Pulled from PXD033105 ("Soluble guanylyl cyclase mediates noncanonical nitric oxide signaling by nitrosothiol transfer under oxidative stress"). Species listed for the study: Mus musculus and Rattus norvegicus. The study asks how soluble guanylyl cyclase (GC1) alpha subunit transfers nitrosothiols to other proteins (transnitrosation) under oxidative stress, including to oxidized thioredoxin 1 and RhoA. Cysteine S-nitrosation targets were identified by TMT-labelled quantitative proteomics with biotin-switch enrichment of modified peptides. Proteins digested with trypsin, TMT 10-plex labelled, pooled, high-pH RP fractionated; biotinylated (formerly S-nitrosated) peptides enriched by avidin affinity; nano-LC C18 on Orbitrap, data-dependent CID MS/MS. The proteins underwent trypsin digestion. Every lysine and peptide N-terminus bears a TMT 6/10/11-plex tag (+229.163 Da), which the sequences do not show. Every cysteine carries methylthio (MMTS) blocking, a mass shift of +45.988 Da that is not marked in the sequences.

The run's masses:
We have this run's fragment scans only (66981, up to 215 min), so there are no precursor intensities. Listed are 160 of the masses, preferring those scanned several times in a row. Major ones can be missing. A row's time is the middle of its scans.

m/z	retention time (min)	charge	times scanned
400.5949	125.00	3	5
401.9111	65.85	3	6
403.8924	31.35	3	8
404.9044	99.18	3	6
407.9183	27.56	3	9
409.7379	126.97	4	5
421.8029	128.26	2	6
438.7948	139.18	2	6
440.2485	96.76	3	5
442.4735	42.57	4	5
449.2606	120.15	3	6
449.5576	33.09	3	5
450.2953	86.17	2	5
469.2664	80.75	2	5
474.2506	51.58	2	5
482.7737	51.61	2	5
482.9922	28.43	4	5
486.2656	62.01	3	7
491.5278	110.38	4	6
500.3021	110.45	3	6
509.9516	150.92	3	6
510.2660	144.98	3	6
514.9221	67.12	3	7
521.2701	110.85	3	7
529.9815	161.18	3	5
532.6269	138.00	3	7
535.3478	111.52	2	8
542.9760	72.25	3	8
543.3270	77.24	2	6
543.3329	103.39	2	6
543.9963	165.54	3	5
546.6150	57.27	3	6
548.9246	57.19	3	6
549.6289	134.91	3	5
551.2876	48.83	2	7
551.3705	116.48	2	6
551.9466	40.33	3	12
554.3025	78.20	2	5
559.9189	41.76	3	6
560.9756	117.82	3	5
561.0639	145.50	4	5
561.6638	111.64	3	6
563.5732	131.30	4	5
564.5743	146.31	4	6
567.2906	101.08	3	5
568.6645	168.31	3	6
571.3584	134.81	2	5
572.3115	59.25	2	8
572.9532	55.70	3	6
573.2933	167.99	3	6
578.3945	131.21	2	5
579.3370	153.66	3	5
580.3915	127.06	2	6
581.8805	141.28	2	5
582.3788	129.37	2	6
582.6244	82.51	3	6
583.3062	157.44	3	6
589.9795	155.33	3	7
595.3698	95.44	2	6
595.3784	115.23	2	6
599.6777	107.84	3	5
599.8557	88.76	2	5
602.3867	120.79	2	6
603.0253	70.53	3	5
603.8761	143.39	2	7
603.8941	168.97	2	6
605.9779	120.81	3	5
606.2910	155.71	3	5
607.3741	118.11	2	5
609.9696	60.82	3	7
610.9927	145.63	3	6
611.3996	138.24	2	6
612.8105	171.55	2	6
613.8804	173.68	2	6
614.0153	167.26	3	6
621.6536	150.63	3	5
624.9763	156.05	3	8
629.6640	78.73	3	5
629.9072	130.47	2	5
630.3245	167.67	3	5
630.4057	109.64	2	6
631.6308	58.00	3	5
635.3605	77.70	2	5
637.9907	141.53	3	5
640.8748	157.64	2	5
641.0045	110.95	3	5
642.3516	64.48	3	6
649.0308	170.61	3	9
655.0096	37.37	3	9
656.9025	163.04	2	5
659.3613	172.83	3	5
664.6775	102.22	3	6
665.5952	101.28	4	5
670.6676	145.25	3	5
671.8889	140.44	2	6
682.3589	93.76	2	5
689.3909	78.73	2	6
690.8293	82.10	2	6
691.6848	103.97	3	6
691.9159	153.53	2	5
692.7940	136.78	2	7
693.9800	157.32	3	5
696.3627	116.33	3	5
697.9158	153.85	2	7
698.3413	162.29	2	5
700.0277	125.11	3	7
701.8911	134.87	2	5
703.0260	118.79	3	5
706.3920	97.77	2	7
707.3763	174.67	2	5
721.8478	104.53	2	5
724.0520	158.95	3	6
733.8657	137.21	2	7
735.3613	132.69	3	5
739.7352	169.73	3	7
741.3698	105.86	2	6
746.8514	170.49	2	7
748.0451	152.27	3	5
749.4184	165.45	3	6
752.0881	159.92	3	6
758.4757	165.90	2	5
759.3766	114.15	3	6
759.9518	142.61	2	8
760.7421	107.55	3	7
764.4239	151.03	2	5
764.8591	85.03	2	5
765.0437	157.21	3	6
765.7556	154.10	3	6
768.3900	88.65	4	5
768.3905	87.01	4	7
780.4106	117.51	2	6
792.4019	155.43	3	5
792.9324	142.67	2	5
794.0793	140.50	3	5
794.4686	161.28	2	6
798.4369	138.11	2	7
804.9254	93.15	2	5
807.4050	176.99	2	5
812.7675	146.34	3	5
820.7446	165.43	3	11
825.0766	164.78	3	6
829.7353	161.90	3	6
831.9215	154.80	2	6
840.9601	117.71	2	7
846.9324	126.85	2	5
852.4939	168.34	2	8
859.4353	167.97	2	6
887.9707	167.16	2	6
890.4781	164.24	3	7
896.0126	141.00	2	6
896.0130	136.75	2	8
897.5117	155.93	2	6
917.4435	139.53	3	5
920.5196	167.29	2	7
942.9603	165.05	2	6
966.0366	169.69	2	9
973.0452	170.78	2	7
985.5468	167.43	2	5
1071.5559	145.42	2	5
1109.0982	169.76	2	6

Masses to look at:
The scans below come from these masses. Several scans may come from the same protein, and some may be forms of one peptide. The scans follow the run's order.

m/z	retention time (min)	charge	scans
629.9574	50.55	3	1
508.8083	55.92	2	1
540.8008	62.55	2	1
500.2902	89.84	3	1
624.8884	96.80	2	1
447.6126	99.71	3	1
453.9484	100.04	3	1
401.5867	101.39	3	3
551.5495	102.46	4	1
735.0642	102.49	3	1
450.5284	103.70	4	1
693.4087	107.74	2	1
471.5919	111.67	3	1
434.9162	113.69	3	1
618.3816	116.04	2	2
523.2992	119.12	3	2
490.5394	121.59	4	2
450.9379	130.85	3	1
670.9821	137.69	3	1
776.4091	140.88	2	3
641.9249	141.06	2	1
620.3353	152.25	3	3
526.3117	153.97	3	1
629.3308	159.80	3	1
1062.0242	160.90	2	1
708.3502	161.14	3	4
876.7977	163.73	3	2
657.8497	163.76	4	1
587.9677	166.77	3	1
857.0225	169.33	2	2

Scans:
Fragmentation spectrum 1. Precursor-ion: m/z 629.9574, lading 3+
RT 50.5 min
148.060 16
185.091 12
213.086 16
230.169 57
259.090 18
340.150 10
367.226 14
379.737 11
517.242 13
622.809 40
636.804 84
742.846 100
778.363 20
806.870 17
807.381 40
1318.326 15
Rank 1: GDDQNRQTGAPDAGQE, probability 90%
Annotated peaks:
148.060: y1
517.242: b3
636.804: b10^2
742.846: b12^2
778.363: b13^2
806.870: b14^2
259.090: y2-17
185.091: internal PD-28
213.086: internal PD
230.169: whole tag

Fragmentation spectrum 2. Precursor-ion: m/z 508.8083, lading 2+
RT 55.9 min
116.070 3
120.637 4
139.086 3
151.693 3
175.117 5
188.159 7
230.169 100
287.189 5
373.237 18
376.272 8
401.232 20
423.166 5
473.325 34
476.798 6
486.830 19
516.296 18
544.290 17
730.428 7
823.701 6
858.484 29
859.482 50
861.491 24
Rank 1: unknown

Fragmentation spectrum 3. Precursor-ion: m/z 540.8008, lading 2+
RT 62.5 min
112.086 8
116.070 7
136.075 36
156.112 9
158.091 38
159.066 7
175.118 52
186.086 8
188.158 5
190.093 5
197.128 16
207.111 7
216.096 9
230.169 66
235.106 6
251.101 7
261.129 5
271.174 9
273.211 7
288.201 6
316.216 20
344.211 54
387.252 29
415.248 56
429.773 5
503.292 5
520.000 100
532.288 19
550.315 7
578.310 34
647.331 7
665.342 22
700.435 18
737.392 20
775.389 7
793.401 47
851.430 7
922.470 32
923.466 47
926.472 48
Rank 1: NAYSQIR, probability 99%
Annotated peaks:
175.118: y1
288.201: y2
503.292: y4
737.392: y6
344.211: b1
415.248: b2
578.310: b3
665.342: b4
793.401: b5
158.091: y1-17
271.174: y2-17
647.331: b4-18
775.389: b5-18
316.216: a1
387.252: a2
550.315: a3
532.288: p-17^2
207.111: internal AY-28
216.096: internal SQ
235.106: internal AY
251.101: internal YS
112.086: immonium R-17
136.075: immonium Y
230.169: whole tag

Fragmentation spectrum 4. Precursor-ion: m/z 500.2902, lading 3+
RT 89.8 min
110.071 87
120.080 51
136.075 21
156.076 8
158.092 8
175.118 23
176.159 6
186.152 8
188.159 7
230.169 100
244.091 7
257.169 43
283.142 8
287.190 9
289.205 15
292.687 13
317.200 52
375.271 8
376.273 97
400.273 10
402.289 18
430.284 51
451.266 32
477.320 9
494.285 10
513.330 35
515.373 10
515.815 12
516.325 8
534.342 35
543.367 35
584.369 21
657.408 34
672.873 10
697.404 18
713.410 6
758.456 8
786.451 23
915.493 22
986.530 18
Rank 1: SLLNEEAHK, probability 99%
Annotated peaks:
376.273: y1
513.330: y2
257.169: y2^2
584.369: y3
292.687: y3^2
713.410: y4
317.200: b1
430.284: b2
543.367: b3
657.408: b4
786.451: b5
915.493: b6
986.530: b7
289.205: a1
402.289: a2
515.373: a3
758.456: a5
494.285: p-18^3
244.091: internal NE
110.071: immonium H
230.169: whole tag

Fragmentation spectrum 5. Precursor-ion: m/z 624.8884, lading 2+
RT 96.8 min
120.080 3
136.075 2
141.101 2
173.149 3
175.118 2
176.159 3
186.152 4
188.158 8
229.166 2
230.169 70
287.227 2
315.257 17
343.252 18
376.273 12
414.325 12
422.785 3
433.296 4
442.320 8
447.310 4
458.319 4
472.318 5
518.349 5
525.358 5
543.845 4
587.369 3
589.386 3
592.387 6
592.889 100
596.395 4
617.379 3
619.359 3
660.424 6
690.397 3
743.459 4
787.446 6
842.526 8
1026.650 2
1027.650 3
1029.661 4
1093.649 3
Rank 1: IVM[+15.9949]AAAAK, probability 99%
Annotated peaks:
376.273: y1
447.310: y2
518.349: y3
589.386: y4
660.424: y5
343.252: b1
442.320: b2
743.459: y6-64
842.526: y7-64
525.358: b3-64
596.395: b4-64
315.257: a1
414.325: a2
592.889: p-64^2
230.169: whole tag

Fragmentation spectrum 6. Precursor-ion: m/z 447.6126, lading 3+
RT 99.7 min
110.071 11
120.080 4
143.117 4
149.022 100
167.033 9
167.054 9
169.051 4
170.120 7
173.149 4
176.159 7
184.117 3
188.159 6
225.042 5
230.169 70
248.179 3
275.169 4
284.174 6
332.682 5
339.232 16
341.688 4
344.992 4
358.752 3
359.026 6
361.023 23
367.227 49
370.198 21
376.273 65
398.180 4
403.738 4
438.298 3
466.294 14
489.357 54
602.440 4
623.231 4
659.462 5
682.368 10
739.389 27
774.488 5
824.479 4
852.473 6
Rank 1: HVTDGLLK, probability 99%
Annotated peaks:
376.273: y1
489.357: y2
602.440: y3
659.462: y4
774.488: y5
367.227: b1
184.117: b1^2
466.294: b2
284.174: b3^2
682.368: b4
341.688: b4^2
739.389: b5
370.198: b5^2
852.473: b6
275.169: b3-18^2
332.682: b4-18^2
339.232: a1
438.298: a2
824.479: a6
110.071: immonium H
230.169: whole tag

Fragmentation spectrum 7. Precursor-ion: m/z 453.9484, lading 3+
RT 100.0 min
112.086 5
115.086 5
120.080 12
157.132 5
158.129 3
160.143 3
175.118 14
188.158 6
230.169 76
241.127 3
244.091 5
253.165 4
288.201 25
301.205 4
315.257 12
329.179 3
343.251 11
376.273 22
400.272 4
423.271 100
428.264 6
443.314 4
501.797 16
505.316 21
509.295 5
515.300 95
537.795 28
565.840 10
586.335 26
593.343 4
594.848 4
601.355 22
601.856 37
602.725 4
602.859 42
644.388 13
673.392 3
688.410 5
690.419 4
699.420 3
Rank 1: IGDALREK, probability 99%
Annotated peaks:
376.273: y1
505.316: y2
253.165: y2^2
423.271: y5^2
509.295: y7^2
343.251: b1
400.272: b2
515.300: b3
586.335: b4
699.420: b5
428.264: b6^2
644.388: y3-17
315.257: a1
244.091: internal GDA
112.086: immonium R-17
230.169: whole tag

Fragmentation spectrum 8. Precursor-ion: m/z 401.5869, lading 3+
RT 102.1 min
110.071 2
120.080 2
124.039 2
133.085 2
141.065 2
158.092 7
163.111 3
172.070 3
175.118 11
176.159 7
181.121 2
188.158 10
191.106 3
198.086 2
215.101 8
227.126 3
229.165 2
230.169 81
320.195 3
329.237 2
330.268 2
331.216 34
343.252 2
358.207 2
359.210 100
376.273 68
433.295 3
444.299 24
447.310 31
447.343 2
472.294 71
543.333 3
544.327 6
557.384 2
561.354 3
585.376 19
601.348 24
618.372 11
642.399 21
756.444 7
Rank 1: EILGNAK, probability 85% / ELLGNAK, probability 15%
These differ only by I and L, which have the same mass.
Annotated peaks (top candidate):
376.273: y1
447.310: y2
561.354: y3
618.372: y4
359.210: b1
472.294: b2
585.376: b3
642.399: b4
756.444: b5
544.327: y3-17
601.348: y4-17
331.216: a1
444.299: a2
557.384: a3
172.070: internal GN
230.169: whole tag

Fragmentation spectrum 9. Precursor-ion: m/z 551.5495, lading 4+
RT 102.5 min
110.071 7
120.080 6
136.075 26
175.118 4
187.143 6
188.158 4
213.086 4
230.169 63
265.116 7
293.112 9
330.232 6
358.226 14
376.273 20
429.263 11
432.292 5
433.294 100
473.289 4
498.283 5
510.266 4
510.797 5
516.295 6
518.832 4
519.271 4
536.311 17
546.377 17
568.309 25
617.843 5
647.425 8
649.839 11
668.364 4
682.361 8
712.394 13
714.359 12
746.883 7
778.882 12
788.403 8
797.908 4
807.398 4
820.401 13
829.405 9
Rank 1: QASM[+15.9949]KDYEETIGK, probability 99%
Annotated peaks:
376.273: y1
433.294: y2
546.377: y3
647.425: y4
358.226: b1
429.263: b2
516.295: b3
510.797: b5^2
568.309: b6^2
649.839: b7^2
714.359: b8^2
778.882: b9^2
829.405: b10^2
498.283: b3-18
820.401: b10-18^2
330.232: a1
265.116: internal YE-28
293.112: internal YE
473.289: internal KD
136.075: immonium Y
230.169: whole tag

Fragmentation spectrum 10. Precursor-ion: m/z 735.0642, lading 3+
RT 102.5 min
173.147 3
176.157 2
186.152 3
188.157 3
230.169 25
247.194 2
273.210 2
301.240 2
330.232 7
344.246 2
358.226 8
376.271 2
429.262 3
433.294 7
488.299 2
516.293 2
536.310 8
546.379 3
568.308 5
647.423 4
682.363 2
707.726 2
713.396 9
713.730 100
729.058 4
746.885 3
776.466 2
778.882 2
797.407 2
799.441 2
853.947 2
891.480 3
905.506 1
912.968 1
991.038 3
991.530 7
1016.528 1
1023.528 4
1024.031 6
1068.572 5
Same neutral mass as scan 9, in a different charge state and at about the same time. Recurring here: that scan's b2, b3, b6^2, b9^2, y1, y2, y3 and y4.
Rank 1: QASM[+15.9949]KDYEETIGK, probability 99%
Annotated peaks:
376.271: y1
433.294: y2
546.379: y3
647.423: y4
776.466: y5
905.506: y6
1068.572: y7
358.226: b1
429.262: b2
516.293: b3
568.308: b6^2
778.882: b9^2
330.232: a1
488.299: a3
713.730: p-64^3
729.058: p-18^3
230.169: whole tag

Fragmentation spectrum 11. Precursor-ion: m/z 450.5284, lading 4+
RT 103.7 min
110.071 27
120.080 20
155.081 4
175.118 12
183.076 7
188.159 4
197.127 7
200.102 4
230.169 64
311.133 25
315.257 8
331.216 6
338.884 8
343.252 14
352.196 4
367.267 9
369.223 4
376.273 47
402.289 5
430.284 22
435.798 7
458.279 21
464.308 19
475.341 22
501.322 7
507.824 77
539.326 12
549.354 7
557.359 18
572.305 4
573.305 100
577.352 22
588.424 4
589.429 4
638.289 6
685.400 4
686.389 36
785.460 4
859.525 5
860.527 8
Rank 1: IDDIVSGHKK, probability 99%
Annotated peaks:
376.273: y1
367.267: y2^2
435.798: y3^2
464.308: y4^2
507.824: y5^2
338.884: y5^3
557.359: y6^2
343.252: b1
458.279: b2
573.305: b3
686.389: b4
785.460: b5
315.257: a1
430.284: a2
110.071: immonium H
230.169: whole tag

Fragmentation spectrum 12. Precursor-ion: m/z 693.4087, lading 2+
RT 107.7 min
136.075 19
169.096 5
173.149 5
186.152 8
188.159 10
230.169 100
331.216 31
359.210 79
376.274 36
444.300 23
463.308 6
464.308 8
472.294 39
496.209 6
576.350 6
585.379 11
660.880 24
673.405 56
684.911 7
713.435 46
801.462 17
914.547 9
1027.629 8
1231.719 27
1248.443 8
Rank 1: ELLMFFK, probability 40%
Annotated peaks:
376.274: y1
801.462: y4
914.547: y5
1027.629: y6
359.210: b1
472.294: b2
585.379: b3
331.216: a1
444.300: a2
684.911: p-17^2
230.169: whole tag

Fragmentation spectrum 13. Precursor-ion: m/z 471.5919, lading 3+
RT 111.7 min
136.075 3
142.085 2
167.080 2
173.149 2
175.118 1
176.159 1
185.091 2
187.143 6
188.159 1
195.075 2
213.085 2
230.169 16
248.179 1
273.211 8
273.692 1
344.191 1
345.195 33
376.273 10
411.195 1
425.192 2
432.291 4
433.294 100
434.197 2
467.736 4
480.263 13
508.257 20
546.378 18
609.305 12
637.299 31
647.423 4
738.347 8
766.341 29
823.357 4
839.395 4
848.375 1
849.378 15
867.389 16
Relative to scan 9, the neutral mass is about 790.42 Da lighter. The peaks in common include that scan's y1, y2, y3 and y4.
Rank 1: DYEETIGK, probability 99%
Annotated peaks:
376.273: y1
433.294: y2
546.378: y3
273.692: y3^2
647.423: y4
345.195: b1
508.257: b2
637.299: b3
766.341: b4
867.389: b5
849.378: b5-18
480.263: a2
609.305: a3
738.347: a4
839.395: a5
136.075: immonium Y
230.169: whole tag

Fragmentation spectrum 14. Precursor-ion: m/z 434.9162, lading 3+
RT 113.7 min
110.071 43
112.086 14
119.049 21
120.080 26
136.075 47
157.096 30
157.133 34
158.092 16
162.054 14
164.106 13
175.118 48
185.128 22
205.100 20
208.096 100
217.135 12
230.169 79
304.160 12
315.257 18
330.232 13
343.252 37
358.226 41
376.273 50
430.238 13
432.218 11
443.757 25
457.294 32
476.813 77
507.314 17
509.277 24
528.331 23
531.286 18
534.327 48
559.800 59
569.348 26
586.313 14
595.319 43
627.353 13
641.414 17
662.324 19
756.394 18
Rank 1: QVALMVQER, probability 99%
Annotated peaks:
175.118: y1
304.160: y2
432.218: y3
531.286: y4
662.324: y5
358.226: b1
457.294: b2
528.331: b3
641.414: b4
158.092: y1-17
330.232: a1
112.086: immonium R-17
230.169: whole tag

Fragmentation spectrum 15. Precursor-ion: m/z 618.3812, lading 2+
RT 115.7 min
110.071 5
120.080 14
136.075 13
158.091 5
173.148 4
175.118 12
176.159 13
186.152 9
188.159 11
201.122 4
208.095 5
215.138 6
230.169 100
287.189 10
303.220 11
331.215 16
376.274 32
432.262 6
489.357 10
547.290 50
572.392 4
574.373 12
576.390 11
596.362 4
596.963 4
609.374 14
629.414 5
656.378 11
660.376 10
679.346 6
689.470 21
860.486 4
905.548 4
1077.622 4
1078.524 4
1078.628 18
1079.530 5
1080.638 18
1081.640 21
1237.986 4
Rank 1: TTDLSLK, probability 85%
Annotated peaks:
376.274: y1
489.357: y2
576.390: y3
689.470: y4
905.548: y6
331.215: b1
432.262: b2
547.290: b3
660.376: b4
860.486: b6
303.220: a1
609.374: p-18^2
230.169: whole tag

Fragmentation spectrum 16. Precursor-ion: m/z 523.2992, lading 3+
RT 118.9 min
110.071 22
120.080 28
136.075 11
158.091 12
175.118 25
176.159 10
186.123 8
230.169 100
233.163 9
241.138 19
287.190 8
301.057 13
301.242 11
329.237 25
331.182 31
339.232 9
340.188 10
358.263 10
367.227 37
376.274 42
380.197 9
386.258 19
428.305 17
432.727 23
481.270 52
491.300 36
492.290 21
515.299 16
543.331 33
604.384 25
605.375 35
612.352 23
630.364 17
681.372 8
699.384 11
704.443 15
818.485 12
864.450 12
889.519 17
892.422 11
Rank 1: HNPTANVLFLGR, probability 99%
Annotated peaks:
175.118: y1
492.290: y4
605.375: y5
704.443: y6
818.485: y7
889.519: y8
367.227: b1
481.270: b2
241.138: b2^2
340.188: b4^2
864.450: b6
432.727: b6^2
158.091: y1-17
331.182: b4-18^2
339.232: a1
110.071: immonium H
120.080: immonium F
230.169: whole tag

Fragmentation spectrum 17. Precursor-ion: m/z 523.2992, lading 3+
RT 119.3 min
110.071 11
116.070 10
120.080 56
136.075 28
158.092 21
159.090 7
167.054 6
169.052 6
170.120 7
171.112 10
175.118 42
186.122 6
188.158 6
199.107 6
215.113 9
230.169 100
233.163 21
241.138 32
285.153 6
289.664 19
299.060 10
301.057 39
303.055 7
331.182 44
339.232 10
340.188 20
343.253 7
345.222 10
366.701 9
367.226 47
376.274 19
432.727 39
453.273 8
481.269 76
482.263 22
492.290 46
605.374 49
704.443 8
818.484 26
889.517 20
The same precursor as scan 16 and at about the same time. Recurring here: that scan's b4^2, b6^2, y1, y4, y5, y6, y7 and y8.
Rank 1: HNPTANVLFLGR, probability 99%
Annotated peaks:
175.118: y1
345.222: y3
492.290: y4
605.374: y5
704.443: y6
818.484: y7
889.517: y8
367.226: b1
481.269: b2
241.138: b2^2
289.664: b3^2
340.188: b4^2
432.727: b6^2
482.263: b7^2
158.092: y1-17
215.113: y2-17
331.182: b4-18^2
366.701: b5-18^2
339.232: a1
453.273: a2
171.112: internal LG
199.107: internal PT
285.153: internal ANV
110.071: immonium H
120.080: immonium F
230.169: whole tag

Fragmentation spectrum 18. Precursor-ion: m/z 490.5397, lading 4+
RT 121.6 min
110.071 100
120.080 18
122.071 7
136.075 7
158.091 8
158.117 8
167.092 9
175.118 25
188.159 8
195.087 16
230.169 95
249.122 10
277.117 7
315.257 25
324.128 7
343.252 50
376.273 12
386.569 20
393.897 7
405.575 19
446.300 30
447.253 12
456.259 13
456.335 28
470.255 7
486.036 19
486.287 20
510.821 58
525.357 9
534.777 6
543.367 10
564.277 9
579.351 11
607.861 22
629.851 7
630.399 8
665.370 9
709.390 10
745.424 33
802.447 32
Rank 1: LISSDGHEFIVKR, probability 99%
Annotated peaks:
175.118: y1
446.300: y5^2
510.821: y6^2
579.351: y7^2
386.569: y7^3
607.861: y8^2
405.575: y8^3
665.370: y9^2
343.252: b1
456.335: b2
543.367: b3
630.399: b4
745.424: b5
802.447: b6
470.255: b7^2
534.777: b8^2
158.091: y1-17
525.357: b3-18
315.257: a1
486.036: p-18^4
167.092: internal GH-28
195.087: internal GH
249.122: internal EF-28
277.117: internal EF
324.128: internal GHE
110.071: immonium H
120.080: immonium F
230.169: whole tag
486.287: p-18^4 13C

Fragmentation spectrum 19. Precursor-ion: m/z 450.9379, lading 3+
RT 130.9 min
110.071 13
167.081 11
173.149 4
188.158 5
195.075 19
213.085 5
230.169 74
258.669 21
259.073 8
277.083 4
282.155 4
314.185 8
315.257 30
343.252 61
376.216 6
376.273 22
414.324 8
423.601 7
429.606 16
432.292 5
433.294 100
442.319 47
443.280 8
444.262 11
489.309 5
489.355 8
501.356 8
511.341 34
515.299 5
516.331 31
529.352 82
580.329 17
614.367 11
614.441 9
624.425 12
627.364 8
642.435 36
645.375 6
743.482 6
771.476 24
Rank 1: LVSLEM[+15.9949]GK, probability 99%
Annotated peaks:
376.273: y1
433.294: y2
580.329: y3
343.252: b1
442.319: b2
529.352: b3
642.435: b4
771.476: b5
516.331: y3-64
282.155: y3-17^2
645.375: y4-64
511.341: b3-18
624.425: b4-18
315.257: a1
414.324: a2
501.356: a3
614.441: a4
743.482: a5
429.606: p-64^3
259.073: internal EM[+15.9949]-18
277.083: internal EM[+15.9949]
230.169: whole tag

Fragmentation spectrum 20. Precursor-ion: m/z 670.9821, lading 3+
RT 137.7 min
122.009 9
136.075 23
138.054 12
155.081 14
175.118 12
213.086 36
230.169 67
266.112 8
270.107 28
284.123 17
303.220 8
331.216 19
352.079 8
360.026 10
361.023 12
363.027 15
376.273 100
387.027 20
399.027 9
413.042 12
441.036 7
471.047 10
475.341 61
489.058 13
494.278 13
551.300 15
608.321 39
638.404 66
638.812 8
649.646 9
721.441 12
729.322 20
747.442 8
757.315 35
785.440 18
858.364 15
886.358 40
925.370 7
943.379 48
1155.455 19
Rank 1: TYGGCEGPDAM[+15.9949]YVK, probability 99%
Annotated peaks:
376.273: y1
475.341: y2
638.404: y3
785.440: y4
331.216: b1
494.278: b2
551.300: b3
608.321: b4
757.315: b5
886.358: b6
943.379: b7
1155.455: b9
721.441: y4-64
925.370: b7-18
303.220: a1
729.322: a5
858.364: a6
649.646: p-64^3
155.081: internal GP
213.086: internal PD
266.112: internal EGP-18
270.107: internal GPD
284.123: internal EGP
136.075: immonium Y
230.169: whole tag

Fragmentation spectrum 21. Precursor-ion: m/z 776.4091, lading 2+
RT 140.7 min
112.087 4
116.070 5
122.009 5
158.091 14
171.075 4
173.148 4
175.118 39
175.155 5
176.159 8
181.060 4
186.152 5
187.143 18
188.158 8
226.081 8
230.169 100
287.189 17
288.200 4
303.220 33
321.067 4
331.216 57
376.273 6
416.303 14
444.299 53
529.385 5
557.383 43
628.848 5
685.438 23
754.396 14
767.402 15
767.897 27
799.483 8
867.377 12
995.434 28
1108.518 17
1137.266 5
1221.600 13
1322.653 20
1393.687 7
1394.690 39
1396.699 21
Rank 1: TLIQNCGASTIR, probability 99%
Annotated peaks:
175.118: y1
288.200: y2
867.377: y8
995.434: y9
1108.518: y10
1221.600: y11
331.216: b1
444.299: b2
557.383: b3
685.438: b4
799.483: b5
158.091: y1-17
303.220: a1
416.303: a2
529.385: a3
767.402: p-18^2
767.897: p-17^2
321.067: internal NCG
112.087: immonium R-17
230.169: whole tag

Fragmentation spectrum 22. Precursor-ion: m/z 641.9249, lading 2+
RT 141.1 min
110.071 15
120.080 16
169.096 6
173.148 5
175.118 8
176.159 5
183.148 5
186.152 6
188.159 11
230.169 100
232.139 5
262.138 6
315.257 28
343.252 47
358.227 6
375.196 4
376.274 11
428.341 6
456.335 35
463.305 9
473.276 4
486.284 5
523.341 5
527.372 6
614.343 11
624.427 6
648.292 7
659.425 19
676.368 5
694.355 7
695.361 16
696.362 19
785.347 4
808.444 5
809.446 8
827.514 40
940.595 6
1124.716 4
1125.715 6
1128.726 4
Rank 1: LLPAPVSK, probability 95%
Annotated peaks:
376.274: y1
463.305: y2
659.425: y4
827.514: y6
940.595: y7
343.252: b1
456.335: b2
624.427: b4
315.257: a1
428.341: a2
230.169: whole tag

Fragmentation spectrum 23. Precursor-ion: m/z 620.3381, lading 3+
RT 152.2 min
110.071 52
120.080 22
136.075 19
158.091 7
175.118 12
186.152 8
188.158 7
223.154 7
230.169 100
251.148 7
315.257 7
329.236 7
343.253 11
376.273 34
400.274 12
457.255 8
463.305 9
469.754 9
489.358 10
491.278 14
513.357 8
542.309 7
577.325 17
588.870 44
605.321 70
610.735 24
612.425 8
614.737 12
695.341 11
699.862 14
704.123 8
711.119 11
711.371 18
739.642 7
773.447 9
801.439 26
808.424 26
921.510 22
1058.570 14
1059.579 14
Rank 1: FGGNPVHLISNVYGR, probability 99%
Annotated peaks:
175.118: y1
695.341: y6
808.424: y7
921.510: y8
1058.570: y9
491.278: b3
605.321: b4
801.439: b6
469.754: b7^2
158.091: y1-17
577.325: a4
773.447: a6
223.154: internal HL-28
251.148: internal HL
110.071: immonium H
120.080: immonium F
136.075: immonium Y
230.169: whole tag
1059.579: y9 13C

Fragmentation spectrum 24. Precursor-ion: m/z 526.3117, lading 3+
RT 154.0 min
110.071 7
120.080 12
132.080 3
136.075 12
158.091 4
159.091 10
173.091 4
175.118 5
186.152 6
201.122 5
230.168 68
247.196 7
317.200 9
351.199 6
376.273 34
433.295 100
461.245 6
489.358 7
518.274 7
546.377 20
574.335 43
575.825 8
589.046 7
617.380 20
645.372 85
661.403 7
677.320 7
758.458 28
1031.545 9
Rank 1: SISGALASDLGK, probability 99%
Annotated peaks:
376.273: y1
433.295: y2
546.377: y3
661.403: y4
317.200: b1
574.335: b4
645.372: b5
758.458: b6
1031.545: b9
617.380: a5
201.122: internal IS
230.168: whole tag

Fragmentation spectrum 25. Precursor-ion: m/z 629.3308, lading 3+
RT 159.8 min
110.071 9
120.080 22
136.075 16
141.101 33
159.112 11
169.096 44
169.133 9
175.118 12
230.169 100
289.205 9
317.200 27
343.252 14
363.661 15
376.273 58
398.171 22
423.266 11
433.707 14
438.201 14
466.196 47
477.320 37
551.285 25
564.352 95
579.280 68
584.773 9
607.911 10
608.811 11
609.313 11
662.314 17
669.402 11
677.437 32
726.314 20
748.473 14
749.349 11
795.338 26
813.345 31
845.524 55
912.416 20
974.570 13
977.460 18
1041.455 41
Rank 1: SCLM[+15.9949]SVEPAISTK, probability 99%
Annotated peaks:
376.273: y1
477.320: y2
564.352: y3
677.437: y4
748.473: y5
845.524: y6
423.266: y6^2
974.570: y7
317.200: b1
466.196: b2
579.280: b3
726.314: b4
813.345: b5
912.416: b6
1041.455: b7
662.314: b4-64
749.349: b5-64
795.338: b5-18
977.460: b7-64
289.205: a1
438.201: a2
551.285: a3
141.101: internal PA-28
169.096: internal PA
230.169: whole tag

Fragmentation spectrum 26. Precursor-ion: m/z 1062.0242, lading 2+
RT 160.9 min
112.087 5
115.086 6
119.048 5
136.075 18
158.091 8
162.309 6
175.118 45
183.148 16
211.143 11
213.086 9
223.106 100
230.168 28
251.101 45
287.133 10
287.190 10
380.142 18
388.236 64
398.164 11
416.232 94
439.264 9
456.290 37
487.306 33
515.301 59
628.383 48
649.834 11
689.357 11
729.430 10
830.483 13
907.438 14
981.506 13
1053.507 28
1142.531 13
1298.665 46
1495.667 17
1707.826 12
Rank 1: GEVITTYCPANNEPIAR, probability 99%
Annotated peaks:
175.118: y1
456.290: y4
981.506: y9
1495.667: y13
287.190: b1
416.232: b2
515.301: b3
628.383: b4
729.430: b5
830.483: b6
1142.531: b8
158.091: y1-17
439.264: y4-17
388.236: a2
487.306: a3
1053.507: p-17^2
183.148: internal PI-28
211.143: internal PI
112.087: immonium R-17
136.075: immonium Y
230.168: whole tag

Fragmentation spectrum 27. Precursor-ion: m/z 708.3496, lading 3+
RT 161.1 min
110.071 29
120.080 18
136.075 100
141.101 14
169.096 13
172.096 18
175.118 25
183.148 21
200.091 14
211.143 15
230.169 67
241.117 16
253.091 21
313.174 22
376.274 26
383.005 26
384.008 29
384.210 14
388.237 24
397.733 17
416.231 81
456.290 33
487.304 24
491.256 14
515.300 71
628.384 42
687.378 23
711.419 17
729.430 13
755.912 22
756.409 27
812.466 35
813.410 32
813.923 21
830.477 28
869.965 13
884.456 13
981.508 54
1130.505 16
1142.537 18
The same neutral mass as scan 26, at another charge and at about the same time. Recurring here: that scan's b3, b4, b5, b6, b8, y1, y4 and y9.
Rank 1: GEVITTYCPANNEPIAR, probability 99%
Annotated peaks:
175.118: y1
456.290: y4
813.410: y7
884.456: y8
981.508: y9
491.256: y9^2
1130.505: y10
416.231: b2
515.300: b3
628.384: b4
729.430: b5
830.477: b6
1142.537: b8
711.419: b5-18
812.466: b6-18
388.237: a2
487.304: a3
141.101: internal PA-28
169.096: internal PA
183.148: internal PI-28
211.143: internal PI
136.075: immonium Y
230.169: whole tag

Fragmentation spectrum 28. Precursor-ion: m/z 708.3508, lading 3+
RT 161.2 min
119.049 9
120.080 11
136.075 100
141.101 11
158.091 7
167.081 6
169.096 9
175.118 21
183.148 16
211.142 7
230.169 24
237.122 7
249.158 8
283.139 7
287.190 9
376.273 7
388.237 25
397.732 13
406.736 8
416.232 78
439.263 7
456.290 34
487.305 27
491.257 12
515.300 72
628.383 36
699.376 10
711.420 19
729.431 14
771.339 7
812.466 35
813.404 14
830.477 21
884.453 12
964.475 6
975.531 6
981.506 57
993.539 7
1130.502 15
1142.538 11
The same neutral mass as scan 26, in a different charge state and at about the same time. Recurring here: that scan's b3, b4, b5, b6, b8, y1, y4 and y9.
Rank 1: GEVITTYCPANNEPIAR, probability 99%
Annotated peaks:
175.118: y1
456.290: y4
699.376: y6
884.453: y8
981.506: y9
491.257: y9^2
1130.502: y10
287.190: b1
416.232: b2
515.300: b3
628.383: b4
729.431: b5
830.477: b6
993.539: b7
1142.538: b8
158.091: y1-17
439.263: y4-17
964.475: y9-17
711.420: b5-18
812.466: b6-18
975.531: b7-18
388.237: a2
487.305: a3
141.101: internal PA-28
169.096: internal PA
183.148: internal PI-28
211.142: internal PI
283.139: internal PAN
136.075: immonium Y
230.169: whole tag

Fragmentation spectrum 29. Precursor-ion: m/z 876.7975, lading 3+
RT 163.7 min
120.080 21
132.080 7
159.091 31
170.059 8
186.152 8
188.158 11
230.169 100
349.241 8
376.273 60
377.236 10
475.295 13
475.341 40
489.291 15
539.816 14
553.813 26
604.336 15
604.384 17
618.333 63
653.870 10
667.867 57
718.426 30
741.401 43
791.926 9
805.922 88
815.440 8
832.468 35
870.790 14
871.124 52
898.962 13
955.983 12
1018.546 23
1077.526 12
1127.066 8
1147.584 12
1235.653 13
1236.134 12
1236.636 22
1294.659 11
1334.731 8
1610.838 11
Rank 1: FKNEEEVFEWNNEVK, probability 99%
Annotated peaks:
376.273: y1
475.341: y2
604.384: y3
718.426: y4
832.468: y5
1018.546: y6
1147.584: y7
1294.659: y8
377.236: b1
489.291: b4^2
553.813: b5^2
1235.653: b6
618.333: b6^2
1334.731: b7
667.867: b7^2
741.401: b8^2
1610.838: b9
805.922: b9^2
898.962: b10^2
955.983: b11^2
1077.526: b13^2
1127.066: b14^2
815.440: y5-17
349.241: a1
870.790: p-18^3
871.124: p-17^3
120.080: immonium F
159.091: immonium W
230.169: whole tag

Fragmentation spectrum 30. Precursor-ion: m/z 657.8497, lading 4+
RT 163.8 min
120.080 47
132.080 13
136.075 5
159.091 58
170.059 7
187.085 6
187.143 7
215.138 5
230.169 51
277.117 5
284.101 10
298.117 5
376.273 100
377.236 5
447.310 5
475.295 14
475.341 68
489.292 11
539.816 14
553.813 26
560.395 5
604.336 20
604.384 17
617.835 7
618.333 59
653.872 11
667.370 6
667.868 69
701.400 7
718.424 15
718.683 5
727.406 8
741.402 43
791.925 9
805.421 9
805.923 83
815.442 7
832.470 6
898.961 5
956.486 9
Same neutral mass as scan 29, in a different charge state and at about the same time. Shared peaks include scan 29's b8^2, b9^2, b10^2, y1, y2, y3, y4 and y5.
Rank 1: FKNEEEVFEWNNEVK, probability 99%
Annotated peaks:
376.273: y1
475.341: y2
604.384: y3
718.424: y4
832.470: y5
377.236: b1
489.292: b4^2
553.813: b5^2
618.333: b6^2
667.868: b7^2
741.402: b8^2
805.923: b9^2
898.961: b10^2
701.400: y4-17
815.442: y5-17
277.117: internal FE
120.080: immonium F
159.091: immonium W
230.169: whole tag

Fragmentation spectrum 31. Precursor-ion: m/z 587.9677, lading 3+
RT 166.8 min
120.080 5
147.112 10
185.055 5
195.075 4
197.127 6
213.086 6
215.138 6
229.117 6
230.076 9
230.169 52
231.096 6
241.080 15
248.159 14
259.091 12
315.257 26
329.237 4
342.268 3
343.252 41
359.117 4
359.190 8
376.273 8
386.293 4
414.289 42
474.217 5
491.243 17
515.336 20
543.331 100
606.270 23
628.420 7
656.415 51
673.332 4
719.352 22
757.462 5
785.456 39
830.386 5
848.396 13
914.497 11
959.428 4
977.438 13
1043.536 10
Rank 1: no confident match

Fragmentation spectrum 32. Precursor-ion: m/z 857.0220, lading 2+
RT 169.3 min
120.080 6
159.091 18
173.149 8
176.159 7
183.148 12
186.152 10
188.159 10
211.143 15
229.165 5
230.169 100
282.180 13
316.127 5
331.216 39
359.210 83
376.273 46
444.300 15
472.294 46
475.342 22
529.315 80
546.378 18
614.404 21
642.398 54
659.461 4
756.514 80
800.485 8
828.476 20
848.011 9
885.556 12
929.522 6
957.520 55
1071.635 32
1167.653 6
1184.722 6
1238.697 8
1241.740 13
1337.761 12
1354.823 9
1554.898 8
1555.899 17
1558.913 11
Rank 1: ELGIWEPLAVK, probability 90%
Annotated peaks:
376.273: y1
475.342: y2
546.378: y3
659.461: y4
756.514: y5
885.556: y6
1071.635: y7
1184.722: y8
1241.740: y9
1354.823: y10
359.210: b1
472.294: b2
529.315: b3
642.398: b4
828.476: b5
957.520: b6
1167.653: b8
1238.697: b9
1337.761: b10
331.216: a1
444.300: a2
614.404: a4
800.485: a5
929.522: a6
848.011: p-18^2
183.148: internal PL-28
211.143: internal PL
282.180: internal PLA
316.127: internal WE
159.091: immonium W
230.169: whole tag

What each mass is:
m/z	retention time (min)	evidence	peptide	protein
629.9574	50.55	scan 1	GDDQNRQTGAPDAGQE	Cct3
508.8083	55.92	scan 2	unknown	-
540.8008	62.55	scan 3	NAYSQIR	Aldh7a1
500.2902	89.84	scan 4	SLLNEEAHK	Aldh3a1
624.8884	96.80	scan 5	IVM[+15.9949]AAAAK	Aldh3a1 (or a close relative)
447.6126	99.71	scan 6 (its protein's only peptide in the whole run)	HVTDGLLK	Skt (rests on one peptide)
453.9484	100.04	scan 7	IGDALREK	Aldh7a1
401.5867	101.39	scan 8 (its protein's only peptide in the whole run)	EILGNAK	Ugt1a2 (or a close relative) (rests on one peptide)
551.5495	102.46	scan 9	QASM[+15.9949]KDYEETIGK	Aldh7a1
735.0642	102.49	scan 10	QASM[+15.9949]KDYEETIGK	Aldh7a1
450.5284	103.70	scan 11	IDDIVSGHKK	Cct3
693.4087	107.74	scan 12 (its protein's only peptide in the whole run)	ELLMFFK (only a guess)	Tomm20l, if the peptide is right (rests on one peptide)
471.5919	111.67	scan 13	DYEETIGK	Aldh7a1
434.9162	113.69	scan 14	QVALMVQER	Aldh7a1
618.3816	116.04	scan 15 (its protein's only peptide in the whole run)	TTDLSLK	Rsf1 (rests on one peptide)
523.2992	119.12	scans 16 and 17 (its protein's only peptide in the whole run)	HNPTANVLFLGR	Serpinb1a (rests on one peptide)
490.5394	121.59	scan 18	LISSDGHEFIVKR	Eloc
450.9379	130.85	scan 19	LVSLEM[+15.9949]GK	Aldh7a1
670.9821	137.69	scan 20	TYGGCEGPDAM[+15.9949]YVK	Eloc
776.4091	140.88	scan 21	TLIQNCGASTIR	Cct3
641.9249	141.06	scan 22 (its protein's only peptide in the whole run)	LLPAPVSK	Orc2 (rests on one peptide)
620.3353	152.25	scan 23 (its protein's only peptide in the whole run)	FGGNPVHLISNVYGR	Tardbp (rests on one peptide)
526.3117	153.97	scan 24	SISGALASDLGK	Aldh3a1
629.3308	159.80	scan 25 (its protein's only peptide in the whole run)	SCLM[+15.9949]SVEPAISTK	Ttl (rests on one peptide)
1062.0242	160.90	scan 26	GEVITTYCPANNEPIAR	Aldh7a1
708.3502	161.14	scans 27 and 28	GEVITTYCPANNEPIAR	Aldh7a1
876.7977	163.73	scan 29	FKNEEEVFEWNNEVK	Aldh7a1
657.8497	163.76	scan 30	FKNEEEVFEWNNEVK	Aldh7a1
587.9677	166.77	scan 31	unknown	-
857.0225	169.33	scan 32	ELGIWEPLAVK	Cct3

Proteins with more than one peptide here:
- Scans 1, 11, 21 and 32: 4 peptides of T-complex protein 1 subunit gamma (Cct3, Q6P502, Rattus norvegicus). These scans cover residues 450-461, 492-502, 519-528 and 530-545 of its 545 residues.
- Scans 3, 7, 9, 10, 13, 14, 19, 26, 27, 28, 29 and 30: 8 peptides of Alpha-aminoadipic semialdehyde dehydrogenase (Aldh7a1, Q64057, Rattus norvegicus). These scans cover residues 63-79, 82-94, 117-124, 131-138, 281-289, 352-358 and 438-452 of its 539 residues.
- Scans 4, 5 and 24: 3 peptides of Aldehyde dehydrogenase, dimeric NADP-preferring (Aldh3a1, P11883, Rattus norvegicus). These scans cover residues 43-54, 195-202 and 432-440 of its 453 residues. 1 of the peptides could also come from a close relative.
- Scans 18 and 20: 2 peptides of Elongin-C (Eloc, P83941, Rattus norvegicus). These scans cover residues 7-33 of its 112 residues.